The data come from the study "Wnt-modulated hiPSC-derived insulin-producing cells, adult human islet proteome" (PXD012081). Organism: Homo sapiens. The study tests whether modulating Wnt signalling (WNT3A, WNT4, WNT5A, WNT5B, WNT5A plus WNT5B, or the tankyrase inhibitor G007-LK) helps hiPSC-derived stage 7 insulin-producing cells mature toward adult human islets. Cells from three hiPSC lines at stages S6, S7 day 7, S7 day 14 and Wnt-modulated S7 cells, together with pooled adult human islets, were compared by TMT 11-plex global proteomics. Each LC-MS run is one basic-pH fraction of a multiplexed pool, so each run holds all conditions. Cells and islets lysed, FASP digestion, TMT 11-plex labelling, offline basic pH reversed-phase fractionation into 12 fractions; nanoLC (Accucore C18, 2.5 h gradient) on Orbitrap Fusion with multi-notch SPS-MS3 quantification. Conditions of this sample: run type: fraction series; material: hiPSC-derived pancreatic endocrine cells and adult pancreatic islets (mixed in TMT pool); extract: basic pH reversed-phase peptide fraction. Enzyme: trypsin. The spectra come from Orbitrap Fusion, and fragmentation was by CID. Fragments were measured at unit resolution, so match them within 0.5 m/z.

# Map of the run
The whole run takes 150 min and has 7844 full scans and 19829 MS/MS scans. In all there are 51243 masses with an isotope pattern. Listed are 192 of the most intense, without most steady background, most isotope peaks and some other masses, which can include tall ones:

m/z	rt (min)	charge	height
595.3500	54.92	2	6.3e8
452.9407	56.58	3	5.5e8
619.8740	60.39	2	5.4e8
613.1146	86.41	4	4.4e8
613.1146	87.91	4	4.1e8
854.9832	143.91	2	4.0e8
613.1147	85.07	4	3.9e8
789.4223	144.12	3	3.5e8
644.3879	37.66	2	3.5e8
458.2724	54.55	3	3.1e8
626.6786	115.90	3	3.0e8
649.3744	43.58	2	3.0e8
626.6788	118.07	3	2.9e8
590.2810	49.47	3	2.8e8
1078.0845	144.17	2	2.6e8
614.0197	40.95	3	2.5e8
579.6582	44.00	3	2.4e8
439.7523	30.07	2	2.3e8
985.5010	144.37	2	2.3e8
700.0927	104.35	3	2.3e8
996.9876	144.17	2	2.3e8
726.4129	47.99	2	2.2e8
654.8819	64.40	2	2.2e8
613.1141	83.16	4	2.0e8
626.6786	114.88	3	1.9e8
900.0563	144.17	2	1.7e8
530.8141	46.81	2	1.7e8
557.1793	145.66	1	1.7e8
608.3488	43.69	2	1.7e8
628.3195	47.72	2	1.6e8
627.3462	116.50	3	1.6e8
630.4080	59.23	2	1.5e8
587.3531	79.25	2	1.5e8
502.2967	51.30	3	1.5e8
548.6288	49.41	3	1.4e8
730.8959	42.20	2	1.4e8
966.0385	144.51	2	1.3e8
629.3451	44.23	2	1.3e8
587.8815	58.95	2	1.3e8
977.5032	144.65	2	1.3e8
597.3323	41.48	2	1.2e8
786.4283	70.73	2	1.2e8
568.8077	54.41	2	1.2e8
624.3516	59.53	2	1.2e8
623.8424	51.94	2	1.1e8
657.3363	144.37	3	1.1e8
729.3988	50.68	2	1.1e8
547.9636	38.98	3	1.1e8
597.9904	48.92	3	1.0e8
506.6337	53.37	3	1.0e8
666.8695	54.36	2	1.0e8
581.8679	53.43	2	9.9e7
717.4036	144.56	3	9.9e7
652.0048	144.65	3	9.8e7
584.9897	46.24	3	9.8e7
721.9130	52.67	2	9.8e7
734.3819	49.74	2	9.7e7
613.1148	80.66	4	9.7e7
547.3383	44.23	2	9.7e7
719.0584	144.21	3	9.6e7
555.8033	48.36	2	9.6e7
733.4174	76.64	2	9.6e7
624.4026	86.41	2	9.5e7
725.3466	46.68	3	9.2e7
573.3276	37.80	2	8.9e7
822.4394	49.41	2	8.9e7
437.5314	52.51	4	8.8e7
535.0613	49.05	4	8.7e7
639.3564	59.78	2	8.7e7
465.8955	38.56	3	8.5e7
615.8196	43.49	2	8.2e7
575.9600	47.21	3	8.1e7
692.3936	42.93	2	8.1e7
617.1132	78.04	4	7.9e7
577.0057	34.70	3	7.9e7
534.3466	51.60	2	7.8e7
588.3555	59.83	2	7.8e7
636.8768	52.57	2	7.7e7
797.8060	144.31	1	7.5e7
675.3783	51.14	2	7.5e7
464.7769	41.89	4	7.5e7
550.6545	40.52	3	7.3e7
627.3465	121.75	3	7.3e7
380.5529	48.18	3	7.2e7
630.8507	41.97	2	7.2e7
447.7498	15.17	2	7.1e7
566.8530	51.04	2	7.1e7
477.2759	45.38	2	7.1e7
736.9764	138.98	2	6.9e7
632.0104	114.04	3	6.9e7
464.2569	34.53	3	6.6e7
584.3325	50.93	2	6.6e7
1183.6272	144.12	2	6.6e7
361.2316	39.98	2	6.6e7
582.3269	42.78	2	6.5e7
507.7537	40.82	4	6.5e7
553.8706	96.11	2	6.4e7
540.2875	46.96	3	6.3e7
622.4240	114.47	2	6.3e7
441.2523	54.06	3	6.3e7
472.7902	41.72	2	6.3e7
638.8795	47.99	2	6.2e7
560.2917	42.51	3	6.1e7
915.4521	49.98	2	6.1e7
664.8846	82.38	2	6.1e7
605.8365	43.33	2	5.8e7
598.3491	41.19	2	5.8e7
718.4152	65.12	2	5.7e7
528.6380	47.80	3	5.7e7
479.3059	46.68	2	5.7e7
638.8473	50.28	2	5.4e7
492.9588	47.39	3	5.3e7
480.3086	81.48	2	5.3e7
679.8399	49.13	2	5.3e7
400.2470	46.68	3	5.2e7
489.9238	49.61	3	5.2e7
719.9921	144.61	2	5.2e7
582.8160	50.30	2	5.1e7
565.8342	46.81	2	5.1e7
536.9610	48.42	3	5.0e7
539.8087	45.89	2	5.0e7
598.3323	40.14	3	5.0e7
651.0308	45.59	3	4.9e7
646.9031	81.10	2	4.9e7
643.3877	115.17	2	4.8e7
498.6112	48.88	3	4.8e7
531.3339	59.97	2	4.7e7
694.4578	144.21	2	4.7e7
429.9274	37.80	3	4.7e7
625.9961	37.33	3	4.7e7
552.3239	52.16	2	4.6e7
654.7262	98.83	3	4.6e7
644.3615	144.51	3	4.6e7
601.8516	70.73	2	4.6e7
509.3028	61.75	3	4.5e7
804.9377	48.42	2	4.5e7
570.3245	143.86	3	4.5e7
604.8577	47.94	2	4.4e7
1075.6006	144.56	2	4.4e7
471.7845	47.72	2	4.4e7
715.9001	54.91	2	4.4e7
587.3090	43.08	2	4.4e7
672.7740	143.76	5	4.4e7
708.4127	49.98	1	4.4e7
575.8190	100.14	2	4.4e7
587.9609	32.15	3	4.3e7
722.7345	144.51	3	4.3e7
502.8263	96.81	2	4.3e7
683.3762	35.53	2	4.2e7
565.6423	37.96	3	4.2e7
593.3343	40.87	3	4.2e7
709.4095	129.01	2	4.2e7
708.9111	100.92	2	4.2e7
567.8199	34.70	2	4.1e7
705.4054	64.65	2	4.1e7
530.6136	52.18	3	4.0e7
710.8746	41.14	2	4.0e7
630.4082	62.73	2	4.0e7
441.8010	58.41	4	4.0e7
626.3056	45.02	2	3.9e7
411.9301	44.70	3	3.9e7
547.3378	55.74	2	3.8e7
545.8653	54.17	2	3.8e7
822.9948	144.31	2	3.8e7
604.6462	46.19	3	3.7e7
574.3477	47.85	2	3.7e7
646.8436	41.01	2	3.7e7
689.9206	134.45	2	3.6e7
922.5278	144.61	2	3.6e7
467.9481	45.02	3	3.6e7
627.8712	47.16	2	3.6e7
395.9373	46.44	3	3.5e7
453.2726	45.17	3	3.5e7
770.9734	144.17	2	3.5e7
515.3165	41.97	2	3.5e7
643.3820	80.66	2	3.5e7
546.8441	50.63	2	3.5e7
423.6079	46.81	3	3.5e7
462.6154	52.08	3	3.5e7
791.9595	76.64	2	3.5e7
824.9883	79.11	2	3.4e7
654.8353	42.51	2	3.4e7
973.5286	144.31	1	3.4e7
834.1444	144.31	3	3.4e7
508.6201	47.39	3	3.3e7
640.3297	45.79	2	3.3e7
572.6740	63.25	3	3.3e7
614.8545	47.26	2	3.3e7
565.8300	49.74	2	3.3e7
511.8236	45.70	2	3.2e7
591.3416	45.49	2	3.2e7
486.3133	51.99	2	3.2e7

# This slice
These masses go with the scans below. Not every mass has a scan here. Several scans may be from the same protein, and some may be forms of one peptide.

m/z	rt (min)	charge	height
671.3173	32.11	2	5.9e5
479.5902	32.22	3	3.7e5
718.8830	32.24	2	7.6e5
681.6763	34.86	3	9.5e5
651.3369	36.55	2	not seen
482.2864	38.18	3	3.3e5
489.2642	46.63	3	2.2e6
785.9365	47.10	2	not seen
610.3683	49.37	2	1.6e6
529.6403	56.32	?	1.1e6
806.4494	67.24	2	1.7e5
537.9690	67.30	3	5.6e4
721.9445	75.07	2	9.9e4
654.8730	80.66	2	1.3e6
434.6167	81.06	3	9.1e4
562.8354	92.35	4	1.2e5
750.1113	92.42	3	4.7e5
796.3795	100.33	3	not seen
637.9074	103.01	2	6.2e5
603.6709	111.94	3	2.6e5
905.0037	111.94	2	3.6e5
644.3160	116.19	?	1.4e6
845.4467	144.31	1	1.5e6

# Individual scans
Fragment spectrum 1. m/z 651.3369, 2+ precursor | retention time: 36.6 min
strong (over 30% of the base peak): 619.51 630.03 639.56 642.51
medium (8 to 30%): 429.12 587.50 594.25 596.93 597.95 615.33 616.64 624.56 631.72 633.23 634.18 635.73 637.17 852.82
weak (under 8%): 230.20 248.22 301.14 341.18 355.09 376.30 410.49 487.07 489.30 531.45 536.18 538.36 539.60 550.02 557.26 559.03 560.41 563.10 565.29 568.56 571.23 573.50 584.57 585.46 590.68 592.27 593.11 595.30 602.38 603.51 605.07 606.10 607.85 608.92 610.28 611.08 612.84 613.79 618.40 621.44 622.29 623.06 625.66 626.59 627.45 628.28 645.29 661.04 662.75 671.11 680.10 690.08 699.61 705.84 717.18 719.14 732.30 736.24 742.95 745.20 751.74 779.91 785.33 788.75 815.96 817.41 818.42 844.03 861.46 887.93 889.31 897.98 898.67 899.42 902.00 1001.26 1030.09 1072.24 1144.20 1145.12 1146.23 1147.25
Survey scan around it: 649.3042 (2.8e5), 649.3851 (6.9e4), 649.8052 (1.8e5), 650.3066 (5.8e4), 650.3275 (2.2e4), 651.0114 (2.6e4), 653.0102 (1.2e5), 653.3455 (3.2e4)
Assignments:
y5 557.26
b1 +(+229.16)-A 301.14
b3 +VC(+57.02) 560.41
b7 899.42
prec-H2O^2 642.51
First choice: (+229.16)-AVC(+57.02)GQPGMPR
Estimated confidence: fairly high
Other contenders: none
From: Carbohydrate sulfotransferase 14 (CHST14, Q8NCH0)

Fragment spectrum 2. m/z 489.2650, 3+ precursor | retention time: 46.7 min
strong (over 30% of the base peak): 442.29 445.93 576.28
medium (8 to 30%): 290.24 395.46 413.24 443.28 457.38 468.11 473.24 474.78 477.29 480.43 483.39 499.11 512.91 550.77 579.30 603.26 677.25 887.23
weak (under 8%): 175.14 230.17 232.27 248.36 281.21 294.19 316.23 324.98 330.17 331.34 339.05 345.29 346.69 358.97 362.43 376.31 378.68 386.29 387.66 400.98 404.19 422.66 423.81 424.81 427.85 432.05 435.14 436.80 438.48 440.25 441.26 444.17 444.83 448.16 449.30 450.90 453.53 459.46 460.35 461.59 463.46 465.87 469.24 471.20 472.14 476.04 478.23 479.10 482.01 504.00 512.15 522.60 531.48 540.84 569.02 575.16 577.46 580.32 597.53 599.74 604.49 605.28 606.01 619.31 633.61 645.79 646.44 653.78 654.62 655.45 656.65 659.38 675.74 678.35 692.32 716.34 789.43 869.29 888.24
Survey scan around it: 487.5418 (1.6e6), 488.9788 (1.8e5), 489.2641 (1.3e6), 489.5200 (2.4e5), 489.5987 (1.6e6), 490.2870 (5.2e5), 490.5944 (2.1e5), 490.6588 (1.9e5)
Assignments:
y4 442.29
y5 +H 579.30
y5^2 290.24
y6 +L 692.32
y6^2 346.69
y7 +P 789.43
y7^2 395.46
y8^2 +T 445.93
b3 +(+229.16)-AC(+57.02)D 576.28
b4 +T 677.25
b5^2 +P 387.66
b7^2 +LH 512.91
prec-H2O^3 483.39
y4 13C 443.28
b3 13C 577.46
y5 13C 580.32
b4 13C 678.35
First choice: (+229.16)-AC(+57.02)DTPLHPLGR
Estimated confidence: high
Other contenders: none
From: Alsin (ALS2, Q96Q42)

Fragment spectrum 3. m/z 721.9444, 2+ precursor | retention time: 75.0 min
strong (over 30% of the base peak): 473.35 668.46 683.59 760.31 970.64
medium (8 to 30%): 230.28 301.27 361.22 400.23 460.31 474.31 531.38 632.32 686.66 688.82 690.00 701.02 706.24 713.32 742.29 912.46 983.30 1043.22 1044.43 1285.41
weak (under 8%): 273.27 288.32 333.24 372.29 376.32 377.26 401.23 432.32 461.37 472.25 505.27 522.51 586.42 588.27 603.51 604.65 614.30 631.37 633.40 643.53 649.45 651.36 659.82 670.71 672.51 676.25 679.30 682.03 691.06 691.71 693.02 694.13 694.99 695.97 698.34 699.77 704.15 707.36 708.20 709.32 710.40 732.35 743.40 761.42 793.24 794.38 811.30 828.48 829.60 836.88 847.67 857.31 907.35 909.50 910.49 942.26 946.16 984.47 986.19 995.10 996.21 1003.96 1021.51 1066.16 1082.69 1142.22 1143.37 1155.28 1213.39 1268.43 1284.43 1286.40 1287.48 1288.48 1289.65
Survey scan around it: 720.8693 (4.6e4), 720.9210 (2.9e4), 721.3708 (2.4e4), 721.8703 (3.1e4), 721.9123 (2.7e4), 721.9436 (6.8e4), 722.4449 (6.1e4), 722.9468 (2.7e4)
Assignments:
y1 +K(+229.16) 376.32
y2 +P 473.35
y3 +I 586.42
y4 +P 683.59
y6 +TQ 912.46
y8 +VA 1082.69
b1 +(+229.16)-M 361.22
b2 +V 460.31
b3 +A 531.38
b4 +T 632.32
b5 +Q 760.31
b7 +PI 970.64
b4-H2O 614.30
b5-H2O 742.29
a1 333.24
a2 432.32
y1 13C 377.26
b2 13C 461.37
y2 13C 474.31
b4 13C 633.40
b5 13C 761.42
First choice: (+229.16)-MVATQPIPK(+229.16)
Estimated confidence: high
Other contenders: none
From: N-lysine methyltransferase SETD6 (SETD6, Q8TBK2)

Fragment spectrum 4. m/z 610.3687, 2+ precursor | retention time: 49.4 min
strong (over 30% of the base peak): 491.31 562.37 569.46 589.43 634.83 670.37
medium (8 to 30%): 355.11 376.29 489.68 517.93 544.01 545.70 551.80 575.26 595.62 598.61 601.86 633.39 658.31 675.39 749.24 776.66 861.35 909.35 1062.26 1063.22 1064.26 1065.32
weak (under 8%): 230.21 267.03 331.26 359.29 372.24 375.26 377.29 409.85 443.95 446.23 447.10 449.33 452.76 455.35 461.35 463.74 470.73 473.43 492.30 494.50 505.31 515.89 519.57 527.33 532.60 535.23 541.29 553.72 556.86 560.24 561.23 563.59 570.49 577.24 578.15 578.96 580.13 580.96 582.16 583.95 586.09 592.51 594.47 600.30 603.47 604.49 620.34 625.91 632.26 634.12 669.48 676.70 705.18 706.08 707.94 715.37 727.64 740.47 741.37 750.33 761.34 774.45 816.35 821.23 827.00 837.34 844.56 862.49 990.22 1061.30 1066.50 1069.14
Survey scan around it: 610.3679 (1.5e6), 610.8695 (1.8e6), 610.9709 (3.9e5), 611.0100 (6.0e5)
Assignments:
y1 +K(+229.16) 376.29
y2 +E 505.31
y3 +G 562.37
y4 +L 675.39
y5 +V 774.45
y6 +S 861.35
b2 +(+229.16)-ES 446.23
b4 +VL 658.31
b5 +G 715.37
b3-H2O 527.33
a1 331.26
y1 13C 377.29
y6 13C 862.49
First choice: (+229.16)-ESVLGEK(+229.16)
Estimated confidence: high
Other contenders: none
From: Stonin-2 (STON2, Q8WXE9)

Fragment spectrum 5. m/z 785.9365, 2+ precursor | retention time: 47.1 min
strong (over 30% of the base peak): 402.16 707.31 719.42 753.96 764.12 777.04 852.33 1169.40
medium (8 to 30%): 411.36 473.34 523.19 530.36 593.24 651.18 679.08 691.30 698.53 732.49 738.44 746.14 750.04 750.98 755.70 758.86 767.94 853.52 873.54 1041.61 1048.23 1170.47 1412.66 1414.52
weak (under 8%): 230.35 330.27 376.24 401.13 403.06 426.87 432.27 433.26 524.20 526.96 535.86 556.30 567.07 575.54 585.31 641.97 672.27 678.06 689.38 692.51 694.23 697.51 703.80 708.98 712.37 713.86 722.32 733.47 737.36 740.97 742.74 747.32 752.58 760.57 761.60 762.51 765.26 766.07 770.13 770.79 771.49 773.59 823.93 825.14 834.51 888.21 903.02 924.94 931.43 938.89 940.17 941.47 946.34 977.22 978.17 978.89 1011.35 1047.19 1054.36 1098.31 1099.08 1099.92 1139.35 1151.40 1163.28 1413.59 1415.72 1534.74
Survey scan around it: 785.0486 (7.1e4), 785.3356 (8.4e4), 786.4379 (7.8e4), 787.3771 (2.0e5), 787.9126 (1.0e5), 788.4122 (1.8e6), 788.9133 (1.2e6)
Assignments:
y1 +K(+229.16) 376.24
y2 +P 473.34
y3 +G 530.36
y5 +PA 698.53
y6 +G 755.70
y7 +P 852.33
y10 +PGY 1169.40
b2 +(+229.16)-GD 402.16
b4 +PG 556.30
b5 +Y 719.42
b7 +PG 873.54
b9 +PA 1041.61
y6-NH3 738.44
a5 691.30
prec-H2O^2 777.04
b2 13C 403.06
y7 13C 853.52
y10 13C 1170.47
First choice: (+229.16)-GDPGYPGPAGPK(+229.16)
Estimated confidence: high
Other contenders: none
From: Collagen alpha-3(VI) chain (COL6A3, P12111)

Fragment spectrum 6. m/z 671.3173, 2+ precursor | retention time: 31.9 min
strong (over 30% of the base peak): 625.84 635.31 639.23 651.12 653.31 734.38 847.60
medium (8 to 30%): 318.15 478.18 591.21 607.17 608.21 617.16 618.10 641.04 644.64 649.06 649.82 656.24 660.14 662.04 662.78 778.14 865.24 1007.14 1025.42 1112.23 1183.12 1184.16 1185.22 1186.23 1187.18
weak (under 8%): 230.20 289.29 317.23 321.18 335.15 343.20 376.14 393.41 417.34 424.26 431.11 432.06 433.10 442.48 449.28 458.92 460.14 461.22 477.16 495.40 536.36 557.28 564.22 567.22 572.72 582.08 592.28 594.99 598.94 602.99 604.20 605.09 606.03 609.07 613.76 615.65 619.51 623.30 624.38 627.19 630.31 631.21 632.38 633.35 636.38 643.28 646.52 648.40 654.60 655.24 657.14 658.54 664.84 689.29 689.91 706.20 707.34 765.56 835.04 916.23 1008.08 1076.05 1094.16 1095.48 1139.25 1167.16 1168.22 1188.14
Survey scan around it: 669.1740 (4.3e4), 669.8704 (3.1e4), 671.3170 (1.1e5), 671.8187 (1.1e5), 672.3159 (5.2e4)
Assignments:
y2 +C(+57.02)R 335.15
y4 +LC(+57.02) 608.21
y5 +V 707.34
y7 +SA 865.24
y8 +C(+57.02) 1025.42
b1 +(+229.16)-S 317.23
b3 +C(+57.02)S 564.22
b4 +A 635.31
b5 +V 734.38
b6 +L 847.60
y2-NH3 318.15
y3-NH3 478.18
y4-NH3 591.21
y5-H2O 689.29
a1 289.29
a2 449.28
y4-NH3 13C 592.28
y4 13C 609.07
b4 13C 636.38
First choice: (+229.16)-SC(+57.02)SAVLC(+57.02)C(+57.02)R
Estimated confidence: high
Other contenders: none
From: Phospholipid-transporting ATPase IH (ATP11A, P98196)

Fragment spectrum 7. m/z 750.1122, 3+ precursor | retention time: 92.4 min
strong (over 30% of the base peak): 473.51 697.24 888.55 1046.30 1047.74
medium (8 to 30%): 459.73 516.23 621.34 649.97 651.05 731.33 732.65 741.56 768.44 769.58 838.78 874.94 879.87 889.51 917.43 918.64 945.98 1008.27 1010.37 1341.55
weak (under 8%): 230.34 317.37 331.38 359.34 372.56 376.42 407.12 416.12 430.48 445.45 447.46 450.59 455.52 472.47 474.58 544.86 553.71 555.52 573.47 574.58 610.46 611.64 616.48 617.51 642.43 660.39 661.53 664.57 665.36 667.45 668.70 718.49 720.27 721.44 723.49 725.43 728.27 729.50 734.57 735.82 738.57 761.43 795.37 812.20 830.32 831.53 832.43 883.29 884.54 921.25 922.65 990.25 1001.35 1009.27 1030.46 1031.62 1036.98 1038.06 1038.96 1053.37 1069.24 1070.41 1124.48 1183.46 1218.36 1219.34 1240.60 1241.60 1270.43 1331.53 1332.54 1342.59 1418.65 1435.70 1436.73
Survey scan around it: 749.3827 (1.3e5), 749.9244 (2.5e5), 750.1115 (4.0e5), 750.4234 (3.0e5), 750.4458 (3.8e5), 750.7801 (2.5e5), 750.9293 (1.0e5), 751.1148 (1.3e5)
Assignments:
y2 +PK(+229.16) 473.51
y3 +K(+229.16) 830.32
y4 +S 917.43
y4^2 459.73
y5 +I 1030.46
y5^2 516.23
y7 +PI 1240.60
y7^2 621.34
y11^2 838.78
y13^2 +LT 945.98
b4 660.39
b5 +T 761.43
b6 +C(+57.02) 921.25
b7 +S 1008.27
b9 +PI 1218.36
b10 +I 1331.53
b11 +S 1418.65
b12^2 +K(+229.16) 888.55
y2 13C 474.58
b7 13C 1009.27
b9 13C 1219.34
y7 13C 1241.60
b10 13C 1332.54
First choice: (+229.16)-ELTSTC(+57.02)SPIISK(+229.16)PK(+229.16)
Estimated confidence: high
Other contenders: none
From: Heat shock 70 kDa protein 4 (HSPA4, P34932)

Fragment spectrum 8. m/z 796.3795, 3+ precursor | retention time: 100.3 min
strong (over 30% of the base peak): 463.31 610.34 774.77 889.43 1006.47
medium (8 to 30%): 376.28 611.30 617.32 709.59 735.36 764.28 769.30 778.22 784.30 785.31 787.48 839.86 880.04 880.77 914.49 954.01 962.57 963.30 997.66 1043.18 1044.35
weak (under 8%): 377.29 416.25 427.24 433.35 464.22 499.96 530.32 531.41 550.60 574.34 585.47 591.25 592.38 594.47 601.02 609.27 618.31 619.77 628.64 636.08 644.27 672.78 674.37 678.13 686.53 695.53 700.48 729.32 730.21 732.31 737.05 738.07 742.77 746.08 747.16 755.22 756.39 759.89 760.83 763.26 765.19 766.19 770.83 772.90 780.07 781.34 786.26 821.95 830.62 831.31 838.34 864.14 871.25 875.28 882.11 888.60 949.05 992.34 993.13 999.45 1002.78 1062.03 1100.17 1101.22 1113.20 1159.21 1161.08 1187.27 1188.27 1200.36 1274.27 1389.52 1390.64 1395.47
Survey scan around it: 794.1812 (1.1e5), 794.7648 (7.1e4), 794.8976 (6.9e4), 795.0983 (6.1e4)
Assignments:
y1 +K(+229.16) 376.28
y2 +S 463.31
y3 +F 610.34
y4 +V 709.59
y9^2 644.27
y10^2 +G 672.78
b1 +(+229.16)-W 416.25
b2 +N 530.32
b3 +S 617.32
b6 +PAE 914.49
b11 1389.52
b13^2 +C(+57.02)E 839.86
b14^2 +V 889.43
b15^2 +F 963.30
b16^2 +S 1006.47
b15-H2O^2 954.01
b16-H2O^2 997.66
y1 13C 377.29
y2 13C 464.22
b2 13C 531.41
y3 13C 611.30
b3 13C 618.31
b11 13C 1390.64
First choice: (+229.16)-WNSPAEEGSSDC(+57.02)EVFSK(+229.16)
Estimated confidence: high
Other contenders: none
From: Heat shock 70 kDa protein 4 (HSPA4, P34932)

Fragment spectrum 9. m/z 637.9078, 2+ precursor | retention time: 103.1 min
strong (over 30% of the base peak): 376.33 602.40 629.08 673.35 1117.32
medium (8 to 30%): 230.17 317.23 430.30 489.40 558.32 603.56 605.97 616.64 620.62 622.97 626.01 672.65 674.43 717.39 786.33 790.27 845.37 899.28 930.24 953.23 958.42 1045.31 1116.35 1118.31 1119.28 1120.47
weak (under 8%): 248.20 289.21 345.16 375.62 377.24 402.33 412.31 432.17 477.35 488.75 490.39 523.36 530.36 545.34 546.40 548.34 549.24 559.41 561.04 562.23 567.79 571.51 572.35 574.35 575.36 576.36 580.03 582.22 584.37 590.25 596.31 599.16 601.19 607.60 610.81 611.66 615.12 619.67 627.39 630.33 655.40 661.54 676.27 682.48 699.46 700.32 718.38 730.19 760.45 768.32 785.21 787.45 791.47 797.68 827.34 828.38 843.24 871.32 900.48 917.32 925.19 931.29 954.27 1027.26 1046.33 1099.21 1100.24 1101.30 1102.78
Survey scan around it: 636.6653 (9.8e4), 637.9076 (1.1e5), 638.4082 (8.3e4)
Assignments:
y1 +K(+229.16) 376.33
y2 +I 489.40
y3 +L 602.40
y4 +D 717.39
y5 +Q 845.37
y6 +I 958.42
b1 +(+229.16)-S 317.23
b2 +I 430.30
b3 +Q 558.32
b4 +D 673.35
b5 +L 786.33
b6 +I 899.28
y3-H2O 584.37
y4-H2O 699.46
b2-H2O 412.31
b4-H2O 655.40
b5-H2O 768.32
a1 289.21
a2 402.33
a3 530.36
prec-H2O^2 629.08
y1 13C 377.24
y2 13C 490.39
b3 13C 559.41
y3 13C 603.56
b4 13C 674.43
y4 13C 718.38
b5 13C 787.45
b6 13C 900.48
First choice: (+229.16)-SIQDLIK(+229.16)
Estimated confidence: high
Other contenders: none
From: E3 ubiquitin-protein ligase UBR3 (UBR3, Q6ZT12)

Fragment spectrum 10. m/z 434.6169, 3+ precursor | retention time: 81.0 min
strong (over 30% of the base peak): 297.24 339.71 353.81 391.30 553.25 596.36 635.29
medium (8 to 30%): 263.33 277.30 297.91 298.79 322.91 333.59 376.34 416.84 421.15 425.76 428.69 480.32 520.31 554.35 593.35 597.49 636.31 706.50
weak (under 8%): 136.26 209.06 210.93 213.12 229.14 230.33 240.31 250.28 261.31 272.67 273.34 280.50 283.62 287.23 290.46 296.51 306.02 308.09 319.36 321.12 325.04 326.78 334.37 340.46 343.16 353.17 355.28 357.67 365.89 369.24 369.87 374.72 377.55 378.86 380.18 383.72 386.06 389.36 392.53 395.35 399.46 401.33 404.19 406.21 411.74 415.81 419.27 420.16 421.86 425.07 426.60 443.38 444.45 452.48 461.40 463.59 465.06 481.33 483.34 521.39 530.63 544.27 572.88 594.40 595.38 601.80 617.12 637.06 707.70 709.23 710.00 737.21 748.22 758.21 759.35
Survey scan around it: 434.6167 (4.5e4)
Assignments:
y1 +K(+229.16) 376.34
y3 +YG 596.36
y4^2 +L 355.28
y5^2 +L 411.74
b3 +(+229.16)-LHL 593.35
b3^2 297.24
b4 +L 706.50
b4^2 353.81
b2 or y6^2 480.32
prec-H2O^3 428.69
b3 13C 594.40
y3 13C 597.49
b4 13C 707.70
First choice: (+229.16)-LHLLYGK(+229.16)
Estimated confidence: fairly high
Other contenders: none
From: Adhesion G-protein coupled receptor G1 (ADGRG1, Q9Y653)

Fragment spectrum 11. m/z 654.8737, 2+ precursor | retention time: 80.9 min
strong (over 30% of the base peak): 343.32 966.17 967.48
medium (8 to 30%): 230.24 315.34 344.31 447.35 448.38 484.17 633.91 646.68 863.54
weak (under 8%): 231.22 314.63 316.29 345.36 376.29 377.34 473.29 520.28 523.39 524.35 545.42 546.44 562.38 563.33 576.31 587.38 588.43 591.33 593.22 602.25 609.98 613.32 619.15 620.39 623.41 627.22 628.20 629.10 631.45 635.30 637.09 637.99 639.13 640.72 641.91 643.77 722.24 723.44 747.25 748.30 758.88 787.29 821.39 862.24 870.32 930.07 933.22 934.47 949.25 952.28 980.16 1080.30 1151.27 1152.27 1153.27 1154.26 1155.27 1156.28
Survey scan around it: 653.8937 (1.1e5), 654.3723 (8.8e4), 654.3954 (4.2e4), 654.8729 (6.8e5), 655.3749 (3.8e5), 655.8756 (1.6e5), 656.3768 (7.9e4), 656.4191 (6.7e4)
Assignments:
y1 +K(+229.16) 376.29
y2 +A 447.35
y3 +D 562.38
y4 +C(+57.02) 722.24
y6^2 +PF 484.17
b1 +(+229.16)-I 343.32
a1 315.34
y1 13C 377.34
First choice: (+229.16)-IPFC(+57.02)DAK(+229.16)
Estimated confidence: fairly high
Other contenders: none
From: Stearoyl-CoA desaturase 5 (SCD5, Q86SK9)

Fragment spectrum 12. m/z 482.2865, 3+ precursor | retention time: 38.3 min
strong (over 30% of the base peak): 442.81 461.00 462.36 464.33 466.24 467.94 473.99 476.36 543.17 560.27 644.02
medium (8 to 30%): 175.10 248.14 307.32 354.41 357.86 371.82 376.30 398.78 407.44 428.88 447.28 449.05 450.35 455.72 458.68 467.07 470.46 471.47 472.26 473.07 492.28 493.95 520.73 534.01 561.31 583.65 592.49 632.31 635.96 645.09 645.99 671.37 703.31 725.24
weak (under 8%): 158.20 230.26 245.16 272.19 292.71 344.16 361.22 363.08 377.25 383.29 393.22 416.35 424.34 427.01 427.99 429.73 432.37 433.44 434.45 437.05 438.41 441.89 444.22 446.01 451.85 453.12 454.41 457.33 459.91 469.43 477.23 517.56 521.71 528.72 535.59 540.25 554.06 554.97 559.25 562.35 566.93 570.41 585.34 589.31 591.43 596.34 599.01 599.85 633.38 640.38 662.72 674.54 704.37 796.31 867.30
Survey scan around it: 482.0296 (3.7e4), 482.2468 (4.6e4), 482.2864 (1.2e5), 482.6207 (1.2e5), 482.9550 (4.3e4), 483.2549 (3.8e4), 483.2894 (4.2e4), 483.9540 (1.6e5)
Assignments:
y1 +R 175.10
y3 +VS 361.22
y4 +T 462.36
y6 +AV 632.31
y7 +A 703.31
y9^2 +NE 473.99
b3^2 +(+229.16)-RLN 307.32
b4^2 +E 371.82
b5^2 +A 407.44
b6^2 +A 442.81
b7^2 +V 492.28
b8^2 +T 543.17
b9^2 +V 592.49
b10^2 +S 635.96
b8-H2O^2 534.01
a3 585.34
prec-H2O^3 476.36
y6 13C 633.38
y7 13C 704.37
First choice: (+229.16)-RLNEAAVTVSR
Estimated confidence: high
Other contenders: none
From: Cyclin-D1-binding protein 1 (CCNDBP1, O95273)

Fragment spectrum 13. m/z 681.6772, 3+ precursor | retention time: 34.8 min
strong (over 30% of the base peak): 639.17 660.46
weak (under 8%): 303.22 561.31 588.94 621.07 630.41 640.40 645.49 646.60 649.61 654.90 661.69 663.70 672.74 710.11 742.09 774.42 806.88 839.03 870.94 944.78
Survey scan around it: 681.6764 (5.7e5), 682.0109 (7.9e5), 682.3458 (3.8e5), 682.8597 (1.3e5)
Assignments:
y2 +QR 303.22
b9^2 806.88
b10^2 +E 870.94
First choice: (+229.16)-M(+15.99)M(+15.99)TK(+229.16)EELEEEQR
Estimated confidence: fairly high
Other contenders: none
From: Matrix-remodeling-associated protein 7 (MXRA7, P84157)

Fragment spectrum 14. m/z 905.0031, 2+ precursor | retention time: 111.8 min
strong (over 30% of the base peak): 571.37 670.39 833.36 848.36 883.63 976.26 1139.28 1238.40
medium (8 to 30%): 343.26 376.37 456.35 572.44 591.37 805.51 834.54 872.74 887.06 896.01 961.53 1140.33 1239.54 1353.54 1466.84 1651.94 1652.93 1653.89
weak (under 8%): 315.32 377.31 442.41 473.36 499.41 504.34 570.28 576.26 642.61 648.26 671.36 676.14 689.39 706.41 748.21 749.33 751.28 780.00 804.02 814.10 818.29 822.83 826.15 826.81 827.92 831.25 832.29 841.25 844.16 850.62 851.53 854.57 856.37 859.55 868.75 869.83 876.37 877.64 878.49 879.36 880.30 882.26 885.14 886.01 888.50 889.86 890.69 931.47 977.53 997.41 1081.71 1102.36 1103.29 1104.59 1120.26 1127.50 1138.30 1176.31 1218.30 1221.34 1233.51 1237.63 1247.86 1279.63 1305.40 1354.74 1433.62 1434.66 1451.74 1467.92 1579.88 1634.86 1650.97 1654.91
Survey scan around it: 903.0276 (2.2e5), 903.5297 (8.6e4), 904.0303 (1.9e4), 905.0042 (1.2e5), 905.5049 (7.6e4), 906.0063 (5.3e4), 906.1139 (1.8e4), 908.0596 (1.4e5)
Assignments:
y1 +K(+229.16) 376.37
y2 +Q 504.34
y3 +S 591.37
y4 +C(+57.02) 751.28
y5 +P 848.36
y7 +AG 976.26
y8 +Y 1139.28
y9 +V 1238.40
y10 +D 1353.54
y11 +L 1466.84
b1 +(+229.16)-L 343.26
b2 +L 456.35
b3 +D 571.37
b4 +V 670.39
b5 +Y 833.36
b7 +AG 961.53
b11 1433.62
y6-NH3 888.50
a1 315.32
a5 805.51
prec-H2O^2 896.01
y1 13C 377.31
b3 13C 572.44
b4 13C 671.36
b5 13C 834.54
y8 13C 1140.33
y9 13C 1239.54
b11 13C 1434.66
y11 13C 1467.92
First choice: (+229.16)-LLDVYAGPC(+57.02)SQK(+229.16)
Estimated confidence: high
Other contenders: none
From: Dipeptidyl peptidase 4 (DPP4, P27487)

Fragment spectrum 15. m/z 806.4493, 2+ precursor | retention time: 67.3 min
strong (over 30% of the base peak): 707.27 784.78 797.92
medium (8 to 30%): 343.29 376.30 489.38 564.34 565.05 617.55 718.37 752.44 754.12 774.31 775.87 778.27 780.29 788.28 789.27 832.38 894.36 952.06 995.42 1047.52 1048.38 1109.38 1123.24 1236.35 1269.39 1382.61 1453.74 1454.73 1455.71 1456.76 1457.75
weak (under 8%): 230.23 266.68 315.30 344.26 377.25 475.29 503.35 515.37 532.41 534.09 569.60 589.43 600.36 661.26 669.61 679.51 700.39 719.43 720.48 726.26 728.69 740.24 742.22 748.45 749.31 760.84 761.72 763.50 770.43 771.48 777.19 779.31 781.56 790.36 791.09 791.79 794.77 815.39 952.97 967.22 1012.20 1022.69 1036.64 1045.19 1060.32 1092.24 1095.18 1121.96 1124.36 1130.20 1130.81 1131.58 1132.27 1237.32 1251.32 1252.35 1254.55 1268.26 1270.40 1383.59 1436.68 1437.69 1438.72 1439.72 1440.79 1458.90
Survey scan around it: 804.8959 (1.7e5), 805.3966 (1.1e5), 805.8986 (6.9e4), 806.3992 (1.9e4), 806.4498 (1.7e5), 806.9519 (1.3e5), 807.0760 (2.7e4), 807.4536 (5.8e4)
Assignments:
y1 +K(+229.16) 376.30
y2 +L 489.38
y4 +TQ 718.37
y5 +N 832.38
y7 +NY 1109.38
y8 +C(+57.02) 1269.39
b1 +(+229.16)-L 343.29
b2 +C(+57.02) 503.35
b4 +NY 780.29
b5 +N 894.36
b7 +TQ 1123.24
b8 +L 1236.35
y4-H2O 700.39
y5-NH3 815.39
a1 315.30
a2 475.29
y3 or b3 617.55
b6 or y6 995.42
y1 13C 377.25
y4 13C 719.43
b7 13C 1124.36
b8 13C 1237.32
y8 13C 1270.40
First choice: (+229.16)-LC(+57.02)NYNTQLK(+229.16)
Estimated confidence: high
Other contenders: none
From: Zinc finger homeobox protein 4 (ZFHX4, Q86UP3)

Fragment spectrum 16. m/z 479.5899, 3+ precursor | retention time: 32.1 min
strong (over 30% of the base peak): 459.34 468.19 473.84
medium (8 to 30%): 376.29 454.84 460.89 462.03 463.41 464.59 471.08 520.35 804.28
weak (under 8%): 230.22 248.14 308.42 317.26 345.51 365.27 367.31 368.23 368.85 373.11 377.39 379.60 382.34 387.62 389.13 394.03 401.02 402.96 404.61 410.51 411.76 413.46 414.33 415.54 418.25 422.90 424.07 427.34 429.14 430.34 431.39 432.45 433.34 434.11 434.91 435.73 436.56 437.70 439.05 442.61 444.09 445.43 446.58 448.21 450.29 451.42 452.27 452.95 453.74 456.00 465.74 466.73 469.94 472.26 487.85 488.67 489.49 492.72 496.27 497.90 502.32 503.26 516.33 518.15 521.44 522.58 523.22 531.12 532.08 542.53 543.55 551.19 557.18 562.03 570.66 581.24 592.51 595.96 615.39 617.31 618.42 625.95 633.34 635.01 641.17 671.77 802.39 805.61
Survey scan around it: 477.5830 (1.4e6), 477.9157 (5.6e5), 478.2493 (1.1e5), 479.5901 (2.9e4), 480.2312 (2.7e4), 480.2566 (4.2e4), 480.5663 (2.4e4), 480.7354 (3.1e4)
Assignments:
y1 +K(+229.16) 376.29
y2 +S 463.41
y3 +G 520.35
b6 804.28
b7^2 +L 459.34
prec-H2O^3 473.84
y1 13C 377.39
y3 13C 521.44
First choice: (+229.16)-AGC(+57.02)DGNLGSK(+229.16)
Estimated confidence: fairly high
Other contenders: none
From: A disintegrin and metalloproteinase with thrombospondin motifs 15 (ADAMTS15, Q8TE58)

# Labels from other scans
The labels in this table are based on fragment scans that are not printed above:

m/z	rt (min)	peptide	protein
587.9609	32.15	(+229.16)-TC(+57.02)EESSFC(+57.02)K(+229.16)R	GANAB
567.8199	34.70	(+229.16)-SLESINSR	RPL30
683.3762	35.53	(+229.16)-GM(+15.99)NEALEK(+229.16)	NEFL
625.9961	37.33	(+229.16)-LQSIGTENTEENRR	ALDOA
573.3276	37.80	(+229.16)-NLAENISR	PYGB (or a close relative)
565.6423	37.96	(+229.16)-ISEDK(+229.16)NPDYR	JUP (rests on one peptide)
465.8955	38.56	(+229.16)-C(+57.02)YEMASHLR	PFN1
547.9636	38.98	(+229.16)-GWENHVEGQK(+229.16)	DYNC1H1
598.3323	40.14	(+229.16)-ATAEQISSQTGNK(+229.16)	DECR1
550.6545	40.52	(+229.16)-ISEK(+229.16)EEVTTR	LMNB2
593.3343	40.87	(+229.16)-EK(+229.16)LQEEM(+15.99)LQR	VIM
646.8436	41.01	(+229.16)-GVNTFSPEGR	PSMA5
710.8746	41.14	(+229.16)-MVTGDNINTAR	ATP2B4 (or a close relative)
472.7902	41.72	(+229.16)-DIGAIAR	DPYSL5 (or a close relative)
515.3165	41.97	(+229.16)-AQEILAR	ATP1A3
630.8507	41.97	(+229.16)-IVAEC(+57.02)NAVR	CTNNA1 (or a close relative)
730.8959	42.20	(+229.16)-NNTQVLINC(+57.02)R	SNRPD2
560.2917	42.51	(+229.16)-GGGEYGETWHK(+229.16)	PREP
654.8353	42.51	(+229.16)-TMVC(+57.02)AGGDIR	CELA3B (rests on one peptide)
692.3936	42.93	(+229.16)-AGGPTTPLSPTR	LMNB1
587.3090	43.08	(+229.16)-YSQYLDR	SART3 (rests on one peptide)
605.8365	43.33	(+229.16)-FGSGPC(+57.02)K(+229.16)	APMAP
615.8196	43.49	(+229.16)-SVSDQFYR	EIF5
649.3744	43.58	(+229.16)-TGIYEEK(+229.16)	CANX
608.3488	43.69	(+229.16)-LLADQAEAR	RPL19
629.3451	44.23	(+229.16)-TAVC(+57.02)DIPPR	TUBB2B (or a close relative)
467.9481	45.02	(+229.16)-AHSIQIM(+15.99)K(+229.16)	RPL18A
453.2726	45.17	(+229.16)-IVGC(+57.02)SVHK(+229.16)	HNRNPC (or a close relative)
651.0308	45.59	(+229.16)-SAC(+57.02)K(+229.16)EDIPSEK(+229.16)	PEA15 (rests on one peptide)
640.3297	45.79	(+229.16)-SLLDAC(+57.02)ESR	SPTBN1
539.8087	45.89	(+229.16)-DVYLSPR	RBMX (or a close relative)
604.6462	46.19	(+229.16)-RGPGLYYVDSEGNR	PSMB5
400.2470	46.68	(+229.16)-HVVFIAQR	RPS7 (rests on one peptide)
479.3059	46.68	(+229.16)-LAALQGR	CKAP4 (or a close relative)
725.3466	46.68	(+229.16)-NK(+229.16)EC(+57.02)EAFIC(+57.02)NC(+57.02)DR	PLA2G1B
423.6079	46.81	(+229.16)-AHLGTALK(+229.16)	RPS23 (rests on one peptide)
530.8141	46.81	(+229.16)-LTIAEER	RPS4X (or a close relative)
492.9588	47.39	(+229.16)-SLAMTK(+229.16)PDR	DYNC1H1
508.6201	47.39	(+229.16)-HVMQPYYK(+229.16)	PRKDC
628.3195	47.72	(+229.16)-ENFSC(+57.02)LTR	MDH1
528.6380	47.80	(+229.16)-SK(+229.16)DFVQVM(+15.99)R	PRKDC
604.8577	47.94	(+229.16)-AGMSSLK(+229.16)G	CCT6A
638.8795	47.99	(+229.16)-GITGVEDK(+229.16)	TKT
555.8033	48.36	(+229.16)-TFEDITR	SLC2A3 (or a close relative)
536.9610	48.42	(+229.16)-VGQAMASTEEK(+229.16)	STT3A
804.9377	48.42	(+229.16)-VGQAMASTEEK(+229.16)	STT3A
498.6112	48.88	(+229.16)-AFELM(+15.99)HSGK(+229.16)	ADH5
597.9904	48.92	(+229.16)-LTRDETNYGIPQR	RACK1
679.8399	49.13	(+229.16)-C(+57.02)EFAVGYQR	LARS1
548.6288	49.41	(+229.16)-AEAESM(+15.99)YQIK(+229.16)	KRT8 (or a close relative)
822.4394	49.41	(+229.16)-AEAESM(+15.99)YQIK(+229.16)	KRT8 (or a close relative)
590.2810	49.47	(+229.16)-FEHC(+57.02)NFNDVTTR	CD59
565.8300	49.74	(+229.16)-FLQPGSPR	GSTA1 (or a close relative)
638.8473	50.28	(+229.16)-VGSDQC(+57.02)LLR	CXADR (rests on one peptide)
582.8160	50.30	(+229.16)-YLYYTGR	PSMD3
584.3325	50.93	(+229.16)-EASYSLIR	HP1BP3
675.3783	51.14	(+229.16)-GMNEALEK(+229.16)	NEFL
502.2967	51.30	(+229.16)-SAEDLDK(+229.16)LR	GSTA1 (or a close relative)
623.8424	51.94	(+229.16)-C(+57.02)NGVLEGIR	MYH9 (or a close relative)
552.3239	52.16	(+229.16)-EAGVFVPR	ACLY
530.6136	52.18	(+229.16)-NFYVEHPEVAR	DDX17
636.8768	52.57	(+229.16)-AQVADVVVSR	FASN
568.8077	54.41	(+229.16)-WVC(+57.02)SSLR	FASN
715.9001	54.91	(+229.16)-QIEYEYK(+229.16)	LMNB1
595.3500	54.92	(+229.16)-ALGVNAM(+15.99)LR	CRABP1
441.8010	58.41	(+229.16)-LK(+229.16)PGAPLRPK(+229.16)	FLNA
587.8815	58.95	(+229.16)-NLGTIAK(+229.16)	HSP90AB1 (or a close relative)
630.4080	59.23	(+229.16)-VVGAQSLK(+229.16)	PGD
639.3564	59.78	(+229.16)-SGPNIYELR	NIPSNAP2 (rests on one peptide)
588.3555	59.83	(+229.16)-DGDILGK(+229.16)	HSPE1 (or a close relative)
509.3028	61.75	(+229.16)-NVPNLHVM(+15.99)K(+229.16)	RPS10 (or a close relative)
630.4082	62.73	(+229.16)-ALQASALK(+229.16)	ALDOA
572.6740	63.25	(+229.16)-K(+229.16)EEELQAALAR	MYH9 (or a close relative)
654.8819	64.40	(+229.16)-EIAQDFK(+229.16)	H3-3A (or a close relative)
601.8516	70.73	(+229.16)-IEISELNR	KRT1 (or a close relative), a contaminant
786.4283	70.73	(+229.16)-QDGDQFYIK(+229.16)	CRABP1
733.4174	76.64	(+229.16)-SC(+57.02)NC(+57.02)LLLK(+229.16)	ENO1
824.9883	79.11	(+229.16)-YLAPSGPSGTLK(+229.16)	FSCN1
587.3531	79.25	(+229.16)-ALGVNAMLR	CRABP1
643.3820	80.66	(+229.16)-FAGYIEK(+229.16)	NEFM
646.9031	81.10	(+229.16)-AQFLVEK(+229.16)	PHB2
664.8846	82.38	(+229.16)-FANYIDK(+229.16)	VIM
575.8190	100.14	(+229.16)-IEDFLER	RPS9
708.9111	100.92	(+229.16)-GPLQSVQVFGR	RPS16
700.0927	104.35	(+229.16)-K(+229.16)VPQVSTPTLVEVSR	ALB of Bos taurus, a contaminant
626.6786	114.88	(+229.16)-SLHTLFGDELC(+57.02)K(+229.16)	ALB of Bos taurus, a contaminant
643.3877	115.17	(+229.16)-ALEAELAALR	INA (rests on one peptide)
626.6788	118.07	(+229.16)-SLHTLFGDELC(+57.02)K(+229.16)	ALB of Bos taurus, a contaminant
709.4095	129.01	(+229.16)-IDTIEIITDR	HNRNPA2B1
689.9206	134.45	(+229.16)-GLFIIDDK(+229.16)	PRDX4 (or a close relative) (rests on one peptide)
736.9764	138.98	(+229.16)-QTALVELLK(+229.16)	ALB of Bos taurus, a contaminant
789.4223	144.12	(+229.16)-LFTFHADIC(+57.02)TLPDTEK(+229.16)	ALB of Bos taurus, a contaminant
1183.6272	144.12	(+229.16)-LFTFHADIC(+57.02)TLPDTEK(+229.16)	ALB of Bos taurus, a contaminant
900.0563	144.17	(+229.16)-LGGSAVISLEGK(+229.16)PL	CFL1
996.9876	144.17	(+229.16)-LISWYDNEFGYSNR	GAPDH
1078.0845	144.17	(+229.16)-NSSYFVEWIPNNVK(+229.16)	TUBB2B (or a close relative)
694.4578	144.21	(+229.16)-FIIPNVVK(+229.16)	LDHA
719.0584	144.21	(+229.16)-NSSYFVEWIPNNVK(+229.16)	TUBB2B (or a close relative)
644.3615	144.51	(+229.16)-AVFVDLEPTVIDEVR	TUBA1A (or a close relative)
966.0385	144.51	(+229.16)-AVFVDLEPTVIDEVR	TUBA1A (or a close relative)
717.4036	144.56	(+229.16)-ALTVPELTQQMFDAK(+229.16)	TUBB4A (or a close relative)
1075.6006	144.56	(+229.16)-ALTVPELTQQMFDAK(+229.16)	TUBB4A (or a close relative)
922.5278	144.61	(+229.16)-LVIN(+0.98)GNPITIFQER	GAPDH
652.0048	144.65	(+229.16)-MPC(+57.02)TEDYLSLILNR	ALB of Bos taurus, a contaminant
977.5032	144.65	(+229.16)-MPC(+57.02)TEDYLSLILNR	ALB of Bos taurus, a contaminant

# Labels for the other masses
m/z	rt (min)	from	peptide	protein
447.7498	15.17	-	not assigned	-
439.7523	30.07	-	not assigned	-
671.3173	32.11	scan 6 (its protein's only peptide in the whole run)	(+229.16)-SC(+57.02)SAVLC(+57.02)C(+57.02)R	ATP11A (rests on one peptide)
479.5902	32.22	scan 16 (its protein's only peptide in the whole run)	(+229.16)-AGC(+57.02)DGNLGSK(+229.16)	ADAMTS15 (rests on one peptide)
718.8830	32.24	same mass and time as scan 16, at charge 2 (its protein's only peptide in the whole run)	(+229.16)-AGC(+57.02)DGNLGSK(+229.16)	ADAMTS15 (rests on one peptide)
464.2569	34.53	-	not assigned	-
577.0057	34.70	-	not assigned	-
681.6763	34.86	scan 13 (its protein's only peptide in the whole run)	(+229.16)-M(+15.99)M(+15.99)TK(+229.16)EELEEEQR	MXRA7 (rests on one peptide)
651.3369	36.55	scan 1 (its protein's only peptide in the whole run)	(+229.16)-AVC(+57.02)GQPGMPR	CHST14 (rests on one peptide)
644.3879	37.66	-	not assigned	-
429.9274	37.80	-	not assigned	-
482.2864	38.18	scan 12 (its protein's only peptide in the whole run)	(+229.16)-RLNEAAVTVSR	CCNDBP1 (rests on one peptide)
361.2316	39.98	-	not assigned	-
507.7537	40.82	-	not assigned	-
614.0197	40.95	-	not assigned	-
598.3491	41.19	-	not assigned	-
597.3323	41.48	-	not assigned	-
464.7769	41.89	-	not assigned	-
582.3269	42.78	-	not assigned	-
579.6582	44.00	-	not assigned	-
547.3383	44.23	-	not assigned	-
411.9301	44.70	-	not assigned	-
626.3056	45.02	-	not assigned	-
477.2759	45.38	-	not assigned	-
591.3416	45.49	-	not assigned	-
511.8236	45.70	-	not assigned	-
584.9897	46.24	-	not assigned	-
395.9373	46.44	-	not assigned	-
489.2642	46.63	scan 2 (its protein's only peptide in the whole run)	(+229.16)-AC(+57.02)DTPLHPLGR	ALS2 (rests on one peptide)
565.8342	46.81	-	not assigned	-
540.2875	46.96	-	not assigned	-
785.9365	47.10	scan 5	(+229.16)-GDPGYPGPAGPK(+229.16)	COL6A3
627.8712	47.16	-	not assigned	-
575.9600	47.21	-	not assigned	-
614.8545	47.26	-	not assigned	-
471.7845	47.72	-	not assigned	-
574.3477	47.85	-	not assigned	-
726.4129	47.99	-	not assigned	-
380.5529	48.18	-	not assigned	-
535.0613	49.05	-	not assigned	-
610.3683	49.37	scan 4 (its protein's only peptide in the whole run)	(+229.16)-ESVLGEK(+229.16)	STON2 (rests on one peptide)
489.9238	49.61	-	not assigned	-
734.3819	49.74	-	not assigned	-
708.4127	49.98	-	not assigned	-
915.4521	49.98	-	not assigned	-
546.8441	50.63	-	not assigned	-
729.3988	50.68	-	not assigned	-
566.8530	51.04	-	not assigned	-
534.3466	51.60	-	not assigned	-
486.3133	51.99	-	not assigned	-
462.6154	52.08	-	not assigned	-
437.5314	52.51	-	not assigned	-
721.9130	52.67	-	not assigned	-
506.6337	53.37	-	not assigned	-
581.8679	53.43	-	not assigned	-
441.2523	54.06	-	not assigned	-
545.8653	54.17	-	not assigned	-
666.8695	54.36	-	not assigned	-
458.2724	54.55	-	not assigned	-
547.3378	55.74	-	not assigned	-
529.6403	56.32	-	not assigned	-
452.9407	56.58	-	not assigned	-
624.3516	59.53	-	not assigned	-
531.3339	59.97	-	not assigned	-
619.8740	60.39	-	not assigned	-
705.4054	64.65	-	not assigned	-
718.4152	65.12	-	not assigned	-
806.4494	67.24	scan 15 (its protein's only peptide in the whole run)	(+229.16)-LC(+57.02)NYNTQLK(+229.16)	ZFHX4 (rests on one peptide)
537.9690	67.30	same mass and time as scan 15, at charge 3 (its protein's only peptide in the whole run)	(+229.16)-LC(+57.02)NYNTQLK(+229.16)	ZFHX4 (rests on one peptide)
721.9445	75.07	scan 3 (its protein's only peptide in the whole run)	(+229.16)-MVATQPIPK(+229.16)	SETD6 (rests on one peptide)
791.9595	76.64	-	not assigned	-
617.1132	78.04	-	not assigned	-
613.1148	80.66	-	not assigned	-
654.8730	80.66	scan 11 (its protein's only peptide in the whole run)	(+229.16)-IPFC(+57.02)DAK(+229.16)	SCD5 (rests on one peptide)
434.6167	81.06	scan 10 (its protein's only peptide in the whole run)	(+229.16)-LHLLYGK(+229.16)	ADGRG1 (rests on one peptide)
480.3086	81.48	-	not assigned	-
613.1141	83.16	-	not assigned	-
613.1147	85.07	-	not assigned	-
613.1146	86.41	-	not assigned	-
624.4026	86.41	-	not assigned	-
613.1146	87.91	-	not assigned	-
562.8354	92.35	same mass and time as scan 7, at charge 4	(+229.16)-ELTSTC(+57.02)SPIISK(+229.16)PK(+229.16)	HSPA4
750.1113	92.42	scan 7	(+229.16)-ELTSTC(+57.02)SPIISK(+229.16)PK(+229.16)	HSPA4
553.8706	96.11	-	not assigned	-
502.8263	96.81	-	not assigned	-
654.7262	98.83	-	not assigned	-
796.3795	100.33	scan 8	(+229.16)-WNSPAEEGSSDC(+57.02)EVFSK(+229.16)	HSPA4
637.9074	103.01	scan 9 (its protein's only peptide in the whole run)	(+229.16)-SIQDLIK(+229.16)	UBR3 (rests on one peptide)
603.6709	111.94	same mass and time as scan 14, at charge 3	(+229.16)-LLDVYAGPC(+57.02)SQK(+229.16)	DPP4
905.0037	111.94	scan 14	(+229.16)-LLDVYAGPC(+57.02)SQK(+229.16)	DPP4
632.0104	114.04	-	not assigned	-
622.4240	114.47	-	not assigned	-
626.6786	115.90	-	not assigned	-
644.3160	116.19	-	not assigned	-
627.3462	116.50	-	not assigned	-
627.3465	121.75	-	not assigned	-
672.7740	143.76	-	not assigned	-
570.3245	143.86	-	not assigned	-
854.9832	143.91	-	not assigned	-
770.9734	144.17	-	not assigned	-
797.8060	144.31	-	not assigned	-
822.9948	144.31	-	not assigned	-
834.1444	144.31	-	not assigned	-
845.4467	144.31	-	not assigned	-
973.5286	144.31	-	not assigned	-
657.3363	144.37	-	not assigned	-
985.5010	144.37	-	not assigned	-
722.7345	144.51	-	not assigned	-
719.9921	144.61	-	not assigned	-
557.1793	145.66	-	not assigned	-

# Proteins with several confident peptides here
- Scans 7 and 8: 2 peptides of Heat shock 70 kDa protein 4 (HSPA4, P34932). These scans cover residues 406-422 and 774-787 of its 840 residues.